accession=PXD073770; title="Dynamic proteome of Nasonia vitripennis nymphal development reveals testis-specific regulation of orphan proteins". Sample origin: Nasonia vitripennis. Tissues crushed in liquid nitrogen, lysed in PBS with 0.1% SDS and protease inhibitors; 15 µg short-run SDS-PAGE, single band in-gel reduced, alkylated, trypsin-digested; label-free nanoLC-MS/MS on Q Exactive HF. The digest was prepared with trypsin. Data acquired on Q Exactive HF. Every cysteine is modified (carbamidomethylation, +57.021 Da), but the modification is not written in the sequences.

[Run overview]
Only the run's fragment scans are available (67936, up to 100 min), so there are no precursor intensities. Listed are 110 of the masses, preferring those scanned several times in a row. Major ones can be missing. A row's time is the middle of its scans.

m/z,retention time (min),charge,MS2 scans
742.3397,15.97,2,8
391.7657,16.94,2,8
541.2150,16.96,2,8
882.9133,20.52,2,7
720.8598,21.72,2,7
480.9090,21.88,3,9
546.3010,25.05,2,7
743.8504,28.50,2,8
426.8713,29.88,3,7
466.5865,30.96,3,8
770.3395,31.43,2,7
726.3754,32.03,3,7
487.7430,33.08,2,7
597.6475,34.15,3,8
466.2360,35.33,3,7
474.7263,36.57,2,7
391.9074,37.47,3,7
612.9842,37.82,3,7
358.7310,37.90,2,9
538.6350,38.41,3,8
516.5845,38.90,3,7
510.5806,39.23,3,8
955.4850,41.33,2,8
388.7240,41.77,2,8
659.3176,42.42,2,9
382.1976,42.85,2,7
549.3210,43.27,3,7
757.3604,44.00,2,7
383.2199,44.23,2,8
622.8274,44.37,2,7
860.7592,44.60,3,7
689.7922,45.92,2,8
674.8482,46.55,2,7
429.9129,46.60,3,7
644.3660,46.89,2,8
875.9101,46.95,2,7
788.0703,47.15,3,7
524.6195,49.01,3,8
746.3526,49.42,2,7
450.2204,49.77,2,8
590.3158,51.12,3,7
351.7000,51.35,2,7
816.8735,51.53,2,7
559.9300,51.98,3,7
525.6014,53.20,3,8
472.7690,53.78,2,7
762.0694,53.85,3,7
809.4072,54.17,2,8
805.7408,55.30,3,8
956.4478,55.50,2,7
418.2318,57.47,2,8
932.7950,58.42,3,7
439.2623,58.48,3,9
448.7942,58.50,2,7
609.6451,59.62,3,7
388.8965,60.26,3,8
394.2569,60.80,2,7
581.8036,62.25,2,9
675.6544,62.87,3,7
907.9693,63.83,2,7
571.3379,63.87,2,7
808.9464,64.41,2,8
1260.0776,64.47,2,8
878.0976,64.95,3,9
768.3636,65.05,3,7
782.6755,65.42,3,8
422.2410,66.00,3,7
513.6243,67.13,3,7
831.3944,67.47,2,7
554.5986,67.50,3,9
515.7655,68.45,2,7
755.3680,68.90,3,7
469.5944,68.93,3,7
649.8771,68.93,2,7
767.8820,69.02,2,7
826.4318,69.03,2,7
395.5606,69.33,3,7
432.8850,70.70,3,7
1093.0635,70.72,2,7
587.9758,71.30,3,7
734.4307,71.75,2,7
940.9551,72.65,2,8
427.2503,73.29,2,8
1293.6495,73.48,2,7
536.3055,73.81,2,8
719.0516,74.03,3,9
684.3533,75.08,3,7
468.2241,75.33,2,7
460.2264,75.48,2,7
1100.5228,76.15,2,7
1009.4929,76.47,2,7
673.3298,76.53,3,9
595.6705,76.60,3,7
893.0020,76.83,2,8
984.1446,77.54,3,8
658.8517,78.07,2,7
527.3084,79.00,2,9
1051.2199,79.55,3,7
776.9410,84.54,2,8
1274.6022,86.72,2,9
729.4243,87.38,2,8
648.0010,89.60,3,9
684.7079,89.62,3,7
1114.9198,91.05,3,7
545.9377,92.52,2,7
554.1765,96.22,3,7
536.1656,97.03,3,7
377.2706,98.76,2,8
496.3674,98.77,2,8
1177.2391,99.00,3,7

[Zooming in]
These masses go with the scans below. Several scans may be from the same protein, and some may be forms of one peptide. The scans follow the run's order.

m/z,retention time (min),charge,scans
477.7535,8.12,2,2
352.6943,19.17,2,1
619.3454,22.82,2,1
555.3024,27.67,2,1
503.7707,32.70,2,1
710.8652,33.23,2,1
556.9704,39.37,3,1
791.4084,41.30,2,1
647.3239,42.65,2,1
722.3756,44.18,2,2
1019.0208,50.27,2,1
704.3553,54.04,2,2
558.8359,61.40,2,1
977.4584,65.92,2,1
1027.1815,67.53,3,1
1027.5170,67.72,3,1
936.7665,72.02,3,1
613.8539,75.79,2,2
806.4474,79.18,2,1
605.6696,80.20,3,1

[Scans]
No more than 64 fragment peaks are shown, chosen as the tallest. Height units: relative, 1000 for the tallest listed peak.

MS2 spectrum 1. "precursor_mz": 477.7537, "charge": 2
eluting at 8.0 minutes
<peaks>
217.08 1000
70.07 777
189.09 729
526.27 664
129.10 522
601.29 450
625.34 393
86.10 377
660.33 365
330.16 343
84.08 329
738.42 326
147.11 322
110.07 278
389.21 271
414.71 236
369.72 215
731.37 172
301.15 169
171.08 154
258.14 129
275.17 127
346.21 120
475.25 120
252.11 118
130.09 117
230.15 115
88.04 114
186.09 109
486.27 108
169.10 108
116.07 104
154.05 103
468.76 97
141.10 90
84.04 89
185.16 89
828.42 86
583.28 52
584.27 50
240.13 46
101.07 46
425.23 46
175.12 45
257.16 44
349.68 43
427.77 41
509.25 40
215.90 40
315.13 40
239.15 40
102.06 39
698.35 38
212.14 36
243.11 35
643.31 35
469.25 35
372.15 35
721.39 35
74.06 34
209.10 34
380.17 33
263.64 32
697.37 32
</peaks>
Interpreted peaks:
y1	147.11
y2	275.17
y3	389.21
y4	526.27
y4^2+	263.64
y5	625.34
y6	738.42
y6^2+	369.72
b2	217.08
b3	330.16
y1-18	129.10
y1-17	130.09
y2-18	257.16
y2-17	258.14
y4-17	509.25
y7-18^2+	425.23
a2	189.09
internal-NQ	243.11
internal-HN	252.11
internal-HNQ	380.17
imm(E-18)	84.04
imm(K-17)	84.08
imm(L/I)	86.10
imm(Q)	101.07
imm(E)	102.06
imm(H)	110.07
Putative peptide: SELVHNQK, probability 99%
Protein: UNC-45/Cro1/She4 central domain-containing protein (A0A7M7G5Z9)
Likely also present: TKANADPAGQEAQK/3 at m/z 476.91, with b2 230.15, y3 346.21, y4 475.25, b5 486.27, b6 601.29, y6 660.33, y7 731.37, y8 828.42

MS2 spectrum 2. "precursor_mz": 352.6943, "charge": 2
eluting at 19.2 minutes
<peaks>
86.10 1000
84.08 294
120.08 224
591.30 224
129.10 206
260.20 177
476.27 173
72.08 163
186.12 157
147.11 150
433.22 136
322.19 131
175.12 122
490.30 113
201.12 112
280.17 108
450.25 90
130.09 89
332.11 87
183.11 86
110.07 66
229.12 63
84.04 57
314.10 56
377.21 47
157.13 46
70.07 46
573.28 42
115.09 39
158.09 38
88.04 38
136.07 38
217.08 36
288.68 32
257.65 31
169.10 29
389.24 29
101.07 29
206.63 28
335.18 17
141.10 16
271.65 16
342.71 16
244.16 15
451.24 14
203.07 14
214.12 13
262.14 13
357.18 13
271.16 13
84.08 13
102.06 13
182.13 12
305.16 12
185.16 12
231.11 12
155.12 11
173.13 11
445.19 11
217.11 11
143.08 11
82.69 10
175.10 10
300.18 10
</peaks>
Interpreted peaks: none made
Putative peptide: unassigned

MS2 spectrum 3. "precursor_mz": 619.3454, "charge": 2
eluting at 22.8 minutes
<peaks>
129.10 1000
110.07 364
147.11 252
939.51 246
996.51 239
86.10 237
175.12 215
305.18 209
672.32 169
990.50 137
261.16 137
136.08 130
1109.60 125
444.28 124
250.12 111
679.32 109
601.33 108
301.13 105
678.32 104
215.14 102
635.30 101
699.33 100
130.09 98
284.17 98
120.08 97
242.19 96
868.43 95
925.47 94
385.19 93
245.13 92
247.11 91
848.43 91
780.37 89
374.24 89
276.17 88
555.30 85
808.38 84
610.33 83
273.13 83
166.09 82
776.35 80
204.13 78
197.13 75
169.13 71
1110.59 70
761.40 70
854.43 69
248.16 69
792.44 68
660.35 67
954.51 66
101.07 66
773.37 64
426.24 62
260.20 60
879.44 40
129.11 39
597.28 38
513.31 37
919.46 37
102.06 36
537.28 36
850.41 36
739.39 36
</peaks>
Interpreted peaks:
y1	147.11
y2	284.17
y4	426.24
y5	555.30
y8	854.43
y9	925.47
y10	996.51
y11	1109.60
b2	242.19
b10	954.51
y1-18	129.10
y1-17	130.09
y5-18	537.28
parent-18^2+	610.33
imm(L/I)	86.10
imm(E)	102.06
imm(H)	110.07
Putative peptide: KLAADALEAAHK, probability 90%
Protein: UNC-45/Cro1/She4 central domain-containing protein (A0A7M7G5Z9)
Likely also present: KPETSEPVAASTSEPVTK/3 at m/z 619.99, with y2 248.16, y4 444.28, y6 660.35, b6 672.32, y7 761.40, y8 848.43

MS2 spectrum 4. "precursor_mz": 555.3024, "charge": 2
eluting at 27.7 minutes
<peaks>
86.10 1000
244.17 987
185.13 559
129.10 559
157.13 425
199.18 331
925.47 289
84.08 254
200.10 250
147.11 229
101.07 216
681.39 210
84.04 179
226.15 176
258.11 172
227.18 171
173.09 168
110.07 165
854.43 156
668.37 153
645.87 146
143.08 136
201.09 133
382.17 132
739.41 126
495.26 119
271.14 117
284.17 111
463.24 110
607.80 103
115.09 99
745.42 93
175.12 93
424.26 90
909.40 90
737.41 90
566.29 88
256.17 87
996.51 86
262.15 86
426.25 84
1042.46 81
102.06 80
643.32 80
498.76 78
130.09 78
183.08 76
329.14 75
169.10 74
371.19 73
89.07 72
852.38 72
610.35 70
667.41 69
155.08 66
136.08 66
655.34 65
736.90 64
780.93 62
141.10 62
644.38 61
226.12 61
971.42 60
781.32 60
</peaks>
Relative to scan 3, the neutral mass is about 128.09 Da lighter. Shared peaks include that scan's y1, y2, y4, y8, y9 and y10.
Interpreted peaks:
y1	147.11
y2	284.17
y4	426.25
y6	668.37
y7	739.41
y8	854.43
y9	925.47
y9^2+	463.24
y10	996.51
y10^2+	498.76
b2	185.13
b3	256.17
b4	371.19
y1-18	129.10
y1-17	130.09
a2	157.13
internal-AAD	258.11
internal-AADA	329.14
imm(E-18)	84.04
imm(K-17)	84.08
imm(L/I)	86.10
imm(E)	102.06
imm(H)	110.07
Putative peptide: LAADALEAAHK, probability 99%
Protein: UNC-45/Cro1/She4 central domain-containing protein (A0A7M7G5Z9)

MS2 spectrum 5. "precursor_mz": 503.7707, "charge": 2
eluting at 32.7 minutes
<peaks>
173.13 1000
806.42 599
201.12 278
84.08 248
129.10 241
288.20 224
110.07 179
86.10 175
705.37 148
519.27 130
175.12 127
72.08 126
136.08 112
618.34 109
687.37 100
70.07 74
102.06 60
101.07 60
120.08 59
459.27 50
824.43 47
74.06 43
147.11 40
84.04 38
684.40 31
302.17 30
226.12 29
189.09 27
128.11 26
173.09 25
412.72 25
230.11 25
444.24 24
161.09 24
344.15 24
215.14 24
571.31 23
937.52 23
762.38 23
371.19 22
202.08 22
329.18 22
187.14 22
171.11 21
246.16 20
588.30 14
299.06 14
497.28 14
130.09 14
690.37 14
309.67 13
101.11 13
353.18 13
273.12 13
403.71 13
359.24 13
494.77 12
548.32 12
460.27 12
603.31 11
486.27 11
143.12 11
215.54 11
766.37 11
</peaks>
Interpreted peaks:
y1	175.12
y2	246.16
y3	359.24
y4	519.27
y5	618.34
y5^2+	309.67
y6	705.37
y7	806.42
y7^2+	403.71
b2	201.12
b3	302.17
y8-18^2+	444.24
b4-18	371.19
a1	74.06
a2	173.13
parent-18^2+	494.77
internal-TS-28	161.09
internal-TS	189.09
imm(V)	72.08
imm(L/I)	86.10
Putative peptide: TVTSVCLAR, probability 99%
Protein: UNC-45/Cro1/She4 central domain-containing protein (A0A7M7G5Z9)

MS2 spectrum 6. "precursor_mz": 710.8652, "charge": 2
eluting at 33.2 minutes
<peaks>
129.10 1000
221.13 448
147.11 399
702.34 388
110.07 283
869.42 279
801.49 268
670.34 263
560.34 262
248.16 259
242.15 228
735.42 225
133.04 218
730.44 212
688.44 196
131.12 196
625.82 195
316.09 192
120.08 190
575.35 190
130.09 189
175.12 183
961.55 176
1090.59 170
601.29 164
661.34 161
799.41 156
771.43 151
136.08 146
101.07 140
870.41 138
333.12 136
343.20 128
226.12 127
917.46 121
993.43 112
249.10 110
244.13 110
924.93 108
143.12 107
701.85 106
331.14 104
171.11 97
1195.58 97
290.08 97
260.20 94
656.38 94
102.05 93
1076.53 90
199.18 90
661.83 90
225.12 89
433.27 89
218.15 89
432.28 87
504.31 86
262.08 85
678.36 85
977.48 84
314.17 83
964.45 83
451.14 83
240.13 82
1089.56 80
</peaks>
Interpreted peaks:
y1	147.11
y4	433.27
y5	504.31
y6	575.35
y7	688.44
y9	961.55
y10	1090.59
y11^2+	625.82
y12^2+	661.34
b2	171.11
b3	331.14
y1-18	129.10
y1-17	130.09
a2	143.12
parent-17^2+	702.34
imm(E)	102.05
imm(C(cam))	133.04
Putative peptide: VACECIIAAASKK, probability 99%
Protein: UNC-45/Cro1/She4 central domain-containing protein (A0A7M7G5Z9)
Likely also present: QGM(+15.99)CQAGIGAAITK/2 at m/z 711.35, with y2 248.16, b3 333.12, y4 432.28, y6 560.34, y8 730.44

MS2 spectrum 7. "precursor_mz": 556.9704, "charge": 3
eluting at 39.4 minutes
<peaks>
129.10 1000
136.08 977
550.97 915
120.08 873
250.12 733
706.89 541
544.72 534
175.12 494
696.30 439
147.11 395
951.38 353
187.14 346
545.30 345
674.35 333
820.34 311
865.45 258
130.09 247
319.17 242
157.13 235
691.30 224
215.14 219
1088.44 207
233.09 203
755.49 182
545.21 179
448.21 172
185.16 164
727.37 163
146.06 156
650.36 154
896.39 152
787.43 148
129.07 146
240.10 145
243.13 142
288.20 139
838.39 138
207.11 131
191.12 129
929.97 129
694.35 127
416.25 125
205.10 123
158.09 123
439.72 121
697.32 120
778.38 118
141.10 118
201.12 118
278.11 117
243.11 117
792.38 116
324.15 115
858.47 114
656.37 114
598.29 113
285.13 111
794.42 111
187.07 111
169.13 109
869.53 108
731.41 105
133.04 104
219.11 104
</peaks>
Interpreted peaks:
y1	175.12
y4	545.30
y5	674.35
y6	787.43
y7	858.47
y11^2+	656.37
y12^2+	706.89
y1-17	158.09
b2-17	240.10
b5-17	598.29
b7-17	794.42
b8-17	865.45
parent-18^3+	550.97
Putative peptide: QQTTRPVALEELQR, probability 99%
Protein: EF-hand domain-containing protein (A0A7M7TBU1)
Likely also present: NYGFVHMENEESGR/3 at m/z 556.91, with b2 278.11, y3 319.17, y4 448.21, y6 691.30, y7 820.34, y8 951.38, y9 1088.44

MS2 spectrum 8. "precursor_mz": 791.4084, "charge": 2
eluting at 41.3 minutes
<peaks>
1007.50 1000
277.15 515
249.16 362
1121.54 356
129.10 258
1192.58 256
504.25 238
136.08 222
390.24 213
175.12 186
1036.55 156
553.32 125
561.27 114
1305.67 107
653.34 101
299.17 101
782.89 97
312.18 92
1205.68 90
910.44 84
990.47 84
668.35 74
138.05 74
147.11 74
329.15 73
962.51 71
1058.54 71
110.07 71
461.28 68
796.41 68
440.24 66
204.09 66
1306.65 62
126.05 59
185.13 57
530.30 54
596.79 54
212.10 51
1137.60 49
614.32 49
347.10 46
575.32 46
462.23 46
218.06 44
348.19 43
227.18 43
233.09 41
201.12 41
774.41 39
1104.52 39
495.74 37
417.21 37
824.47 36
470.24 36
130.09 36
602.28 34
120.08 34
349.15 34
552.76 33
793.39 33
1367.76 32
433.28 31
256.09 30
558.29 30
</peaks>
Interpreted peaks:
y1	175.12
y2	312.18
y3	440.24
y4	553.32
y5	668.35
y6	796.41
y7	910.44
y8	1007.50
y8^2+	504.25
y9	1121.54
y9^2+	561.27
y10	1192.58
y10^2+	596.79
y11	1305.67
y11^2+	653.34
b2	277.15
b3	390.24
b4	461.28
b5	575.32
y8-17	990.47
y8-17^2+	495.74
y9-17	1104.52
y9-17^2+	552.76
b5-17	558.29
a2	249.16
a4	433.28
parent-17^2+	782.89
internal-LA	185.13
internal-NP	212.10
internal-LL	227.18
internal-LAN	299.17
imm(H)	110.07
imm(Y)	136.08
Putative peptide: YLLANPNQDLQHR, probability 99%
Protein: UNC-45/Cro1/She4 central domain-containing protein (A0A7M7G5Z9)

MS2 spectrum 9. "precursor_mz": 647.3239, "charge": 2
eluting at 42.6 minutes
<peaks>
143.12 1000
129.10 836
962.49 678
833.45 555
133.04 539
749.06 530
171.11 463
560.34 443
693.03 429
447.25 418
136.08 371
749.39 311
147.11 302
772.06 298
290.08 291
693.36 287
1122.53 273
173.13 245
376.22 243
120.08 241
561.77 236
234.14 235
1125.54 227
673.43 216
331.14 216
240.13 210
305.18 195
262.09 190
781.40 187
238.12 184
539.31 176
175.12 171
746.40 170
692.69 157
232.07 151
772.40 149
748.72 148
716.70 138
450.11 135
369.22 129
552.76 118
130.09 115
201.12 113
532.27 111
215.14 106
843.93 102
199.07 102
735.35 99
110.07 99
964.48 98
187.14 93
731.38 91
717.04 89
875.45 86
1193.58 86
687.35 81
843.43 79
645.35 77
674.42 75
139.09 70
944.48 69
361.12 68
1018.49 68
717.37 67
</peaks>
Interpreted peaks:
y1	147.11
y2	234.14
y3	305.18
y4	376.22
y5	447.25
y6	560.34
y8	833.45
y9	962.49
y10	1122.53
y10^2+	561.77
b2	171.11
b3	331.14
y1-18	129.10
y1-17	130.09
y9-18	944.48
y10-18^2+	552.76
a2	143.12
internal-AC	232.07
internal-CE-28	262.09
internal-CE	290.08
internal-ACE	361.12
internal-CEC	450.11
imm(C(cam))	133.04
Putative peptide: VACECIIAAASK with an M+1 precursor, probability 99%
Protein: UNC-45/Cro1/She4 central domain-containing protein (A0A7M7G5Z9)

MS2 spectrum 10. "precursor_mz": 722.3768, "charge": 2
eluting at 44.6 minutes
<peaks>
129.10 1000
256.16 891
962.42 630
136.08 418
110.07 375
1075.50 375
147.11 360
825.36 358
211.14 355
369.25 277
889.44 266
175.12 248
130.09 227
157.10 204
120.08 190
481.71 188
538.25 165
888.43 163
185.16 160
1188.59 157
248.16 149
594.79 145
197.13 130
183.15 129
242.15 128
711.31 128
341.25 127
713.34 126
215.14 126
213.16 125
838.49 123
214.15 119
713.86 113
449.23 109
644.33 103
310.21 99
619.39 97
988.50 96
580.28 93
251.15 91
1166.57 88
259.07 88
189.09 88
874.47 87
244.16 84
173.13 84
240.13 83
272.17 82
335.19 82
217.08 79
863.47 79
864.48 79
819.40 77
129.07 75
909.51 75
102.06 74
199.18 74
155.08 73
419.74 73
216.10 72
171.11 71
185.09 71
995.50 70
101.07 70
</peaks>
Interpreted peaks:
y1	147.11
y2	248.16
y3	335.19
y4	449.23
y5	580.28
y6	711.31
y7	825.36
y8	962.42
y8^2+	481.71
y9	1075.50
y9^2+	538.25
y10	1188.59
y10^2+	594.79
y11^2+	644.33
b2	157.10
b3	256.16
b4	369.25
b6	619.39
b8	864.48
b9	995.50
y1-17	130.09
a2	129.10
a4	341.25
parent-17^2+	713.86
internal-VI-28	185.16
internal-ST	189.09
internal-VI	213.16
internal-LH	251.15
imm(H)	110.07
Putative peptide: GVVILHNMMNSTK, probability 99%
Protein: UNC-45/Cro1/She4 central domain-containing protein (A0A7M7G5Z9)

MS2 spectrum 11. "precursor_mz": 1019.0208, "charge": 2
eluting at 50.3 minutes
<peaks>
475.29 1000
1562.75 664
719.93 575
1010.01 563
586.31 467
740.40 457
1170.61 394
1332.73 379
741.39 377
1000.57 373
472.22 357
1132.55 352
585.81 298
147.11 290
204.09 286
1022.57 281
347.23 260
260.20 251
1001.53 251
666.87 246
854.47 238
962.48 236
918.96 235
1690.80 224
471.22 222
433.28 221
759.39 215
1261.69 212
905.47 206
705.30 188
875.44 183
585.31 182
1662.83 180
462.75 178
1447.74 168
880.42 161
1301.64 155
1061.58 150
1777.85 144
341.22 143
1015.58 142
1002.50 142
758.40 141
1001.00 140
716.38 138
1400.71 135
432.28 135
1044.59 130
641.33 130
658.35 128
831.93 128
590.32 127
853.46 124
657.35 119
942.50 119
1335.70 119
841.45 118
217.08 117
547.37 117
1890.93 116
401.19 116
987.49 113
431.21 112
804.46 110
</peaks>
Interpreted peaks:
y1	147.11
y2	260.20
y3	347.23
y5	475.29
y6	590.32
y9	905.47
y10	1061.58
y12	1261.69
y13	1332.73
y13^2+	666.87
y17	1662.83
y17^2+	831.93
y18^2+	875.44
y19^2+	918.96
y20^2+	962.48
b8	705.30
b12	1132.55
b15	1447.74
b16	1562.75
b18	1690.80
b19	1777.85
b20	1890.93
y13-17^2+	658.35
b6-18	471.22
b19-18^2+	880.42
parent-18^2+	1010.01
internal-TD	217.08
Putative peptide: LSSSGGTDASIRPFADGASLK, probability 99%
Protein: UNC-45/Cro1/She4 central domain-containing protein (A0A7M7G5Z9)

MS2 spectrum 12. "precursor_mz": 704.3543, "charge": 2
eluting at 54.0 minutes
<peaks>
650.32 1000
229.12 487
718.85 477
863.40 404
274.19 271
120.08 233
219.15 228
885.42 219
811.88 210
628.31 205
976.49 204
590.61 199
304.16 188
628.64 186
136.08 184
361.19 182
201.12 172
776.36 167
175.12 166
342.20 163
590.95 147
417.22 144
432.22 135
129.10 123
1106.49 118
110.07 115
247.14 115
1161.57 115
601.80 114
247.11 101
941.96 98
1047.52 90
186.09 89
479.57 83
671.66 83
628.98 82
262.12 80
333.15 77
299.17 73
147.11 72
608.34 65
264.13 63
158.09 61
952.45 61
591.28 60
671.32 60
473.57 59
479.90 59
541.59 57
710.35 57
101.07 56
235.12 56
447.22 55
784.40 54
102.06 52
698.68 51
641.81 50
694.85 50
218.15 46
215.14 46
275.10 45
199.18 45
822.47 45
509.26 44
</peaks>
Interpreted peaks:
y1	175.12
y2	274.19
y7	863.40
y8	976.49
y9	1047.52
y10	1161.57
b2	247.14
b3	361.19
b4	432.22
y1-17	158.09
a2	219.15
internal-NAI	299.17
internal-FNA	333.15
imm(Q)	101.07
imm(F)	120.08
Putative peptide: VFNAICSQVDVR, probability 98%
Protein: UNC-45/Cro1/She4 central domain-containing protein (A0A7M7G5Z9)

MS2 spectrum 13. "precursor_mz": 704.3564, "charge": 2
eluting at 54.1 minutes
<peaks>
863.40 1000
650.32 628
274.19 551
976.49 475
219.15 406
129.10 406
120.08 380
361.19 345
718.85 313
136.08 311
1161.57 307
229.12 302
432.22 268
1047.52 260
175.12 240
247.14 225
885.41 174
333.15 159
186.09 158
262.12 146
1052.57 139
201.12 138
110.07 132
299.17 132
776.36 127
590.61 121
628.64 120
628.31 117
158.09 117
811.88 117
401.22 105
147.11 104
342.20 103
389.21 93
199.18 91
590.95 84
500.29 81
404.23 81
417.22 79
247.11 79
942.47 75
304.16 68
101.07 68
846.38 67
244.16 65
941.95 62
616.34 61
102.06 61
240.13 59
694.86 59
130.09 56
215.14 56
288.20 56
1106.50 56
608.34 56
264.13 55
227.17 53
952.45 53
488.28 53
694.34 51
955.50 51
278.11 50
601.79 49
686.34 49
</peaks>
Same precursor as scan 12 and at about the same time. Recurring here: that scan's b3, b4, y1, y2, y7, y8, y9 and y10.
Interpreted peaks:
y1	175.12
y2	274.19
y3	389.21
y4	488.28
y5	616.34
y7	863.40
y8	976.49
y9	1047.52
y10	1161.57
b2	247.14
b3	361.19
b4	432.22
y1-17	158.09
y6-17	686.34
y7-17	846.38
a2	219.15
a4	404.23
internal-NA	186.09
internal-FN	262.12
internal-NAI	299.17
internal-FNA	333.15
imm(Q)	101.07
imm(F)	120.08
Putative peptide: VFNAICSQVDVR, probability 99%
Protein: UNC-45/Cro1/She4 central domain-containing protein (A0A7M7G5Z9)

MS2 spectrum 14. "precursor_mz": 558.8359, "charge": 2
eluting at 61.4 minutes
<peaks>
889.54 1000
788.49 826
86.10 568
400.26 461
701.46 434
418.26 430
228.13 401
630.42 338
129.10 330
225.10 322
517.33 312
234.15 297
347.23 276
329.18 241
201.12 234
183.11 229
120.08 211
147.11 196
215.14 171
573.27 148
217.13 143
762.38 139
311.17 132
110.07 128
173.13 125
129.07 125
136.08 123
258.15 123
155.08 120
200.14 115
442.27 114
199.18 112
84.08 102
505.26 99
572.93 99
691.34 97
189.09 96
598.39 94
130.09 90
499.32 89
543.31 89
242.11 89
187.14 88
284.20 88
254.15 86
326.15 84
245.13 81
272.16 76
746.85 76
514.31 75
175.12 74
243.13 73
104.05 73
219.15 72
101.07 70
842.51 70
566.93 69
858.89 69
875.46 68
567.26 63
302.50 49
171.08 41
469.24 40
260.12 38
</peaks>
Interpreted peaks:
y1	147.11
y2	234.15
y3	347.23
y4	418.26
y5	517.33
y6	630.42
y7	701.46
y8	788.49
y9	889.54
b2	129.07
b3	228.13
b4	329.18
y1-18	129.10
y1-17	130.09
y4-18	400.26
y5-18	499.32
y11-18^2+	514.31
b4-18	311.17
b6-18	469.24
a2	101.07
a3	200.14
internal-TS-18	171.08
internal-VT-28	173.13
internal-VT-18	183.11
internal-TS	189.09
internal-VT	201.12
internal-TSA-18	242.11
internal-SAL-18	254.15
internal-GVT	258.15
internal-TSA	260.12
internal-SAL	272.16
internal-ALV	284.20
imm(K-17)	84.08
imm(L/I)	86.10
Putative peptide: AGVTSALVALSK, probability 99%
Protein: UNC-45/Cro1/She4 central domain-containing protein (A0A7M7G5Z9)
Likely also present: ELIAWGDSVK/2 at m/z 559.30, with b2 243.13, y5 505.26, y6 691.34, y7 762.38, y8 875.46

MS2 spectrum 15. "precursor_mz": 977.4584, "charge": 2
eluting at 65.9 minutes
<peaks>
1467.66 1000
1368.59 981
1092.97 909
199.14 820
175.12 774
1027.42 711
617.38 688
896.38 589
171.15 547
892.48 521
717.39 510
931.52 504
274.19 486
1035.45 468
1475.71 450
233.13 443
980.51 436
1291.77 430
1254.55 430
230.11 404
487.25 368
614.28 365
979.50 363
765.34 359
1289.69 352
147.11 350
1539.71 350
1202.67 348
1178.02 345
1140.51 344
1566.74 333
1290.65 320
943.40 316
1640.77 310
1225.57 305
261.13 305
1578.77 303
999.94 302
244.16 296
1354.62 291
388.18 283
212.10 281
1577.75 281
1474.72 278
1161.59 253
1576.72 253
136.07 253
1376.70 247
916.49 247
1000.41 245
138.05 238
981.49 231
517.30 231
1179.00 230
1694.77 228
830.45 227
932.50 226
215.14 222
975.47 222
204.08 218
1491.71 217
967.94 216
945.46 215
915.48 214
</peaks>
Interpreted peaks:
y1	147.11
y6	765.34
y7	896.38
y8	1027.42
y9	1140.51
y10	1254.55
y11	1368.59
y12	1467.66
y13	1566.74
y14	1694.77
b4	388.18
b5	487.25
Putative peptide: ASTQVVNNLMMCEDTIK, probability 99%
Protein: UNC-45/Cro1/She4 central domain-containing protein (A0A7M7G5Z9)

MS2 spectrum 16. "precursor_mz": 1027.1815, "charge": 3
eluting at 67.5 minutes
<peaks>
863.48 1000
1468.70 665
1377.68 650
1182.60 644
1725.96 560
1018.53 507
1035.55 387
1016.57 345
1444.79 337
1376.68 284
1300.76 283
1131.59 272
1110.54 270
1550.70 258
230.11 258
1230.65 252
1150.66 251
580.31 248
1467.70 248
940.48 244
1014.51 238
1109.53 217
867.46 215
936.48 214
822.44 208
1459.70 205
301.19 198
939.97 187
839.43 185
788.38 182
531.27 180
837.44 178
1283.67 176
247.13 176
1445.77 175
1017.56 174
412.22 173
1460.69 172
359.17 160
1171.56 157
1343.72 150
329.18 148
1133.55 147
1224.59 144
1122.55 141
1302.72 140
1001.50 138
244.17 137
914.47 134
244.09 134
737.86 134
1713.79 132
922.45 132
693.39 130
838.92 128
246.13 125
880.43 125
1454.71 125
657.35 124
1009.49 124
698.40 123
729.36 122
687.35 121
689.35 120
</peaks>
Interpreted peaks:
y2	247.13
y9	1014.51
y11	1182.60
y12	1283.67
b6	698.40
b8	914.47
b9	1001.50
y14-17	1468.70
b13-18^2+	687.35
b14-18^2+	737.86
b15-18^2+	788.38
b16-18^2+	838.92
b18-18^2+	939.97
internal-PTNV	412.22
internal-PAPTNV	580.31
b18-18^2+ isotope	940.48
Putative peptide: LVEKVEDTSTSTTTTTTTPAPTNVLENVE with an M+1 precursor, probability 90%
Protein: UNC-45/Cro1/She4 central domain-containing protein (A0A7M7G5Z9)

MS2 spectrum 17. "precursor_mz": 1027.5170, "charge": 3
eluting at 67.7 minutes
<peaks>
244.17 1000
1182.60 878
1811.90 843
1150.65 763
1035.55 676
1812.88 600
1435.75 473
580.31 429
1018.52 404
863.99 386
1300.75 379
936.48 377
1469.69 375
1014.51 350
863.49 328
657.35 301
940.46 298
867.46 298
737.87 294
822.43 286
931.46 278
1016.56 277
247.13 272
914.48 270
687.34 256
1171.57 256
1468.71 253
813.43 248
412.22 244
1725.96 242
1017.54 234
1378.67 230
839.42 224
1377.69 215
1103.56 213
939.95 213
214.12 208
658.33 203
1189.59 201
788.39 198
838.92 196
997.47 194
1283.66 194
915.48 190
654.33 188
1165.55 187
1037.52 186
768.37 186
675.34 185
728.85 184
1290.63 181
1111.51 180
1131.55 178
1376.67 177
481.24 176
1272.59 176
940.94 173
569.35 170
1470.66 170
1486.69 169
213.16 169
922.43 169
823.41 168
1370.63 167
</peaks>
Interpreted peaks:
y2	247.13
y9	1014.51
y11	1182.60
y12	1283.66
b2	213.16
b7	813.43
b8	914.48
b11	1189.59
b12	1290.63
y9-17	997.47
y11-17	1165.55
y14-17	1468.71
b11-18	1171.57
b13-18^2+	687.34
b14-18^2+	737.87
b15-18^2+	788.39
b16-18^2+	838.92
b16-17^2+	839.42
b18-18^2+	939.95
b18-17^2+	940.46
internal-PTNV	412.22
internal-PAPTN	481.24
internal-PAPTNV	580.31
Putative peptide: LVEKVEDTSTSTTTTTTTPAPTNVLENVE with an M+2 precursor, probability 90%
Protein: UNC-45/Cro1/She4 central domain-containing protein (A0A7M7G5Z9)

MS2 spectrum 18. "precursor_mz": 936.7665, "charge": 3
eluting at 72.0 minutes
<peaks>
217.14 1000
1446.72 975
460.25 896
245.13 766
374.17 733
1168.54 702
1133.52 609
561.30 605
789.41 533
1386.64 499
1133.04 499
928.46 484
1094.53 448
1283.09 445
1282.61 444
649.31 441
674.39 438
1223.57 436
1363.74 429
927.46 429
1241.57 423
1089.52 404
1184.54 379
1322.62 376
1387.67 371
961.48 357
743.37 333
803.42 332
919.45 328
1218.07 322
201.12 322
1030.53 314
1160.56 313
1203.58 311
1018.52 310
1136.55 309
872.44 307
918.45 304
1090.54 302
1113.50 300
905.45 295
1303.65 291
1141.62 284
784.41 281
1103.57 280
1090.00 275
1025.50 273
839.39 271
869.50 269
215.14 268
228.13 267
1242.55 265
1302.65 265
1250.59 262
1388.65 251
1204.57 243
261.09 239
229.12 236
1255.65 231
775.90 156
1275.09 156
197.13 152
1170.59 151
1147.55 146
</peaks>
Interpreted peaks:
y4	460.25
y5	561.30
y6	674.39
y7	789.41
y10	1094.53
y11	1223.57
y12	1386.64
y14^2+	839.39
y18^2+	1089.52
y19^2+	1133.04
y20^2+	1168.54
y21^2+	1218.07
y22^2+	1282.61
b2	245.13
b3	374.17
y12-64	1322.62
y22-64^2+	1250.59
b10-18	1113.50
a2	217.14
Putative peptide: LMEVASELEEYKYESAM(+15.99)DITPSTR, probability 99%
Protein: UNC-45/Cro1/She4 central domain-containing protein (A0A7M7G5Z9)

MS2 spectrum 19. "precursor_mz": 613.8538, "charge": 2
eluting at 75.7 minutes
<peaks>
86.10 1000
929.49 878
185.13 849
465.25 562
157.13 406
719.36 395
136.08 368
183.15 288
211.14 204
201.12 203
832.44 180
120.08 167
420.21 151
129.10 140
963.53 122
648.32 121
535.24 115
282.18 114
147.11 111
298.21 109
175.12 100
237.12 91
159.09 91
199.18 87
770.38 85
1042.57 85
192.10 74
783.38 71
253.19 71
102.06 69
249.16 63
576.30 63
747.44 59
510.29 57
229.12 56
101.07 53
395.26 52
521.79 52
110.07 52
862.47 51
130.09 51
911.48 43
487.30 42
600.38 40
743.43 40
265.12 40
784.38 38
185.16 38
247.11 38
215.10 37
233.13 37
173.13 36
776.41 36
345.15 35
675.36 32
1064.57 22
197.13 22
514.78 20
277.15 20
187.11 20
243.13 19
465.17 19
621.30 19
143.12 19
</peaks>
Interpreted peaks:
y1	147.11
y4	420.21
y5	535.24
y6	648.32
y7	719.36
y8	832.44
y9	929.49
y9^2+	465.25
y10	1042.57
y10^2+	521.79
b2	185.13
b3	298.21
b4	395.26
y1-18	129.10
y1-17	130.09
y9-18	911.48
a2	157.13
internal-LP-28	183.15
internal-LD-28	201.12
internal-LP	211.14
internal-LD	229.12
internal-PLA	282.18
internal-PLALD	510.29
imm(L/I)	86.10
Putative peptide: ALLPLALDGTDK, probability 99%
Protein: UNC-45/Cro1/She4 central domain-containing protein (A0A7M7G5Z9)

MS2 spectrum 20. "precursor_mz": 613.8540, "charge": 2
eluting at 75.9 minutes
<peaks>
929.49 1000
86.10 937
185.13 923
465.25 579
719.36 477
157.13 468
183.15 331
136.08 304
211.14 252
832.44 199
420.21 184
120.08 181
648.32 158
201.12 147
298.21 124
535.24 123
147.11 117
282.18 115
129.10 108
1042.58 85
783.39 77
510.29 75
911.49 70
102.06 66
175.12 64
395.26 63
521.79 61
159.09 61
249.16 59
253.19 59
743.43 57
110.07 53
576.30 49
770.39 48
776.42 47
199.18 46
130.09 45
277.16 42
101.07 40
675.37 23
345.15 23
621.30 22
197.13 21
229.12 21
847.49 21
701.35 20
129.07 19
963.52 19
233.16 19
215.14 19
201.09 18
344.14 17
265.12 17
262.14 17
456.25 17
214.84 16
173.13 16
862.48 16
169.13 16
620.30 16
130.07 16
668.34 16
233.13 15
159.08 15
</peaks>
The same precursor as scan 19 and at about the same time. Recurring here: scan 19's y5, y6, y7, y8, y9, y9^2+, y10 and y10^2+.
Interpreted peaks:
y1	147.11
y2	262.14
y4	420.21
y5	535.24
y6	648.32
y7	719.36
y8	832.44
y9	929.49
y9^2+	465.25
y10	1042.58
y10^2+	521.79
b2	185.13
b3	298.21
b4	395.26
y1-18	129.10
y1-17	130.09
y7-18	701.35
y9-18	911.49
y9-18^2+	456.25
a2	157.13
internal-GT	159.08
internal-LP-28	183.15
internal-LD-28	201.12
internal-LP	211.14
internal-LD	229.12
internal-PLA	282.18
internal-PLALD	510.29
imm(L/I)	86.10
Putative peptide: ALLPLALDGTDK, probability 99%
Protein: UNC-45/Cro1/She4 central domain-containing protein (A0A7M7G5Z9)

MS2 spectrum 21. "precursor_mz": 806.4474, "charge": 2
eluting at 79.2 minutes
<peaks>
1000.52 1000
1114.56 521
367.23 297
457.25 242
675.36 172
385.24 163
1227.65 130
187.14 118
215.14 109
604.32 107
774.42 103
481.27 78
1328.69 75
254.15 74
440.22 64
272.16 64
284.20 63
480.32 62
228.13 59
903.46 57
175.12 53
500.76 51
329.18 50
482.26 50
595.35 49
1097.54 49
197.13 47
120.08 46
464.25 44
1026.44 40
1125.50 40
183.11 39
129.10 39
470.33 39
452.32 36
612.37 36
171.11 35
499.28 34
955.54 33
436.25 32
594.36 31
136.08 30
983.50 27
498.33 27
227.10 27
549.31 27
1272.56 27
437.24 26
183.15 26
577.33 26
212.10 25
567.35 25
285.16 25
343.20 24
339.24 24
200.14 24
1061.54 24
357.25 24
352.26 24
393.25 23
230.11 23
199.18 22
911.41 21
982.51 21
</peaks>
Interpreted peaks:
y1	175.12
y4	457.25
y5	604.32
y6	675.36
y7	774.42
y8	903.46
y9	1000.52
y9^2+	500.76
y10	1114.56
y11	1227.65
y12	1328.69
b2	171.11
b3	284.20
b4	385.24
b5	498.33
b6	612.37
y4-17	440.22
y9-18	982.51
y9-17	983.50
y10-17	1097.54
b4-18	367.23
b5-18	480.32
b6-18	594.36
b6-17	595.35
a4	357.25
a5	470.33
internal-IT-28	187.14
internal-IT-18	197.13
internal-IN-28	200.14
internal-NP	212.10
internal-IT	215.14
internal-PE	227.10
internal-IN	228.13
internal-GIT-18	254.15
internal-GIT	272.16
internal-TIN	329.18
imm(F)	120.08
Putative peptide: LGITINPEVAFPGQR, probability 99%
Protein: UNC-45/Cro1/She4 central domain-containing protein (A0A7M7G5Z9)

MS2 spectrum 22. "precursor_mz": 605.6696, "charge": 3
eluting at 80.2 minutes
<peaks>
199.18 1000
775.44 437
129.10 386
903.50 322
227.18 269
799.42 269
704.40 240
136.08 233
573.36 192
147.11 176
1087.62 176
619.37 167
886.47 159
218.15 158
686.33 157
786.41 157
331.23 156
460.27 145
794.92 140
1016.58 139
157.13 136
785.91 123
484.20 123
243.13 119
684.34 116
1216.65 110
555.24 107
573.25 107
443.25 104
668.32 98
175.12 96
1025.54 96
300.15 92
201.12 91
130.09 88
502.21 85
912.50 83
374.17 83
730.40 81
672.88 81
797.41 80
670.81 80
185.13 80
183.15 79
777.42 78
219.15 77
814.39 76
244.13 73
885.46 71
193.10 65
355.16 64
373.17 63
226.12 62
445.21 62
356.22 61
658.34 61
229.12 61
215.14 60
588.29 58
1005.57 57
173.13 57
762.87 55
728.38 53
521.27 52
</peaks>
Interpreted peaks:
y1	147.11
y2	218.15
y3	331.23
y4	460.27
y5	573.36
y6	704.40
y7	775.44
y8	903.50
y9	1016.58
y10	1087.62
y11	1216.65
y12^2+	672.88
y13^2+	730.40
y14^2+	794.92
b2	227.18
b3	356.22
b6	728.38
b7	799.42
b8	912.50
y1-18	129.10
y1-17	130.09
y2-17	201.12
y4-17	443.25
y8-17	886.47
y14-18^2+	785.91
y14-17^2+	786.41
a2	199.18
internal-AI-28	157.13
internal-AI	185.13
internal-IE-28	215.14
internal-IE	243.13
internal-DK	244.13
internal-EDK-18	355.16
internal-EDK	373.17
internal-MIE	374.17
internal-AMIE	445.21
internal-EDKE	502.21
Putative peptide: LIEDKEAIQAMIELAK, probability 99%
Protein: UNC-45/Cro1/She4 central domain-containing protein (A0A7M7G5Z9)

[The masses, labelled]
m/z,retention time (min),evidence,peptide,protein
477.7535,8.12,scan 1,SELVHNQK,UNC-45/Cro1/She4 central domain-containing protein (A0A7M7G5Z9)
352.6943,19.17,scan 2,unassigned,-
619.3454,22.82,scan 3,KLAADALEAAHK,UNC-45/Cro1/She4 central domain-containing protein (A0A7M7G5Z9)
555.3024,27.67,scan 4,LAADALEAAHK,UNC-45/Cro1/She4 central domain-containing protein (A0A7M7G5Z9)
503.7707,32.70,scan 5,TVTSVCLAR,UNC-45/Cro1/She4 central domain-containing protein (A0A7M7G5Z9)
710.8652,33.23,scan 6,VACECIIAAASKK,UNC-45/Cro1/She4 central domain-containing protein (A0A7M7G5Z9)
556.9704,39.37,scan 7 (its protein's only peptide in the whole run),QQTTRPVALEELQR,EF-hand domain-containing protein (A0A7M7TBU1) (rests on one peptide)
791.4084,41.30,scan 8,YLLANPNQDLQHR,UNC-45/Cro1/She4 central domain-containing protein (A0A7M7G5Z9)
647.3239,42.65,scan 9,VACECIIAAASK with an M+1 precursor,UNC-45/Cro1/She4 central domain-containing protein (A0A7M7G5Z9)
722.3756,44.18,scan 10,GVVILHNMMNSTK,UNC-45/Cro1/She4 central domain-containing protein (A0A7M7G5Z9)
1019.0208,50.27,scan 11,LSSSGGTDASIRPFADGASLK,UNC-45/Cro1/She4 central domain-containing protein (A0A7M7G5Z9)
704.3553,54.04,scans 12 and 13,VFNAICSQVDVR,UNC-45/Cro1/She4 central domain-containing protein (A0A7M7G5Z9)
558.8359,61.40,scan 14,AGVTSALVALSK,UNC-45/Cro1/She4 central domain-containing protein (A0A7M7G5Z9)
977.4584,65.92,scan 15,ASTQVVNNLMMCEDTIK,UNC-45/Cro1/She4 central domain-containing protein (A0A7M7G5Z9)
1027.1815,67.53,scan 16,LVEKVEDTSTSTTTTTTTPAPTNVLENVE with an M+1 precursor,UNC-45/Cro1/She4 central domain-containing protein (A0A7M7G5Z9)
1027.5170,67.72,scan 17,LVEKVEDTSTSTTTTTTTPAPTNVLENVE with an M+2 precursor,UNC-45/Cro1/She4 central domain-containing protein (A0A7M7G5Z9)
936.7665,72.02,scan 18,LMEVASELEEYKYESAM(+15.99)DITPSTR,UNC-45/Cro1/She4 central domain-containing protein (A0A7M7G5Z9)
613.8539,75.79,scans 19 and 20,ALLPLALDGTDK,UNC-45/Cro1/She4 central domain-containing protein (A0A7M7G5Z9)
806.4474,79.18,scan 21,LGITINPEVAFPGQR,UNC-45/Cro1/She4 central domain-containing protein (A0A7M7G5Z9)
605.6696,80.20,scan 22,LIEDKEAIQAMIELAK,UNC-45/Cro1/She4 central domain-containing protein (A0A7M7G5Z9)

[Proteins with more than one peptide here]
- Scans 1, 3, 4, 5, 6, 8, 9, 10, 11, 12, 13, 14, 15, 16, 17, 18, 19, 20, 21 and 22: 17 peptides of UNC-45/Cro1/She4 central domain-containing protein (A0A7M7G5Z9). These scans cover residues 331-363, 442-454, 490-510, 549-564, 627-638, 651-662, 673-684, 696-710, 775-791, 848-873, 894-901, 904-915 and 918-946 of its 946 residues.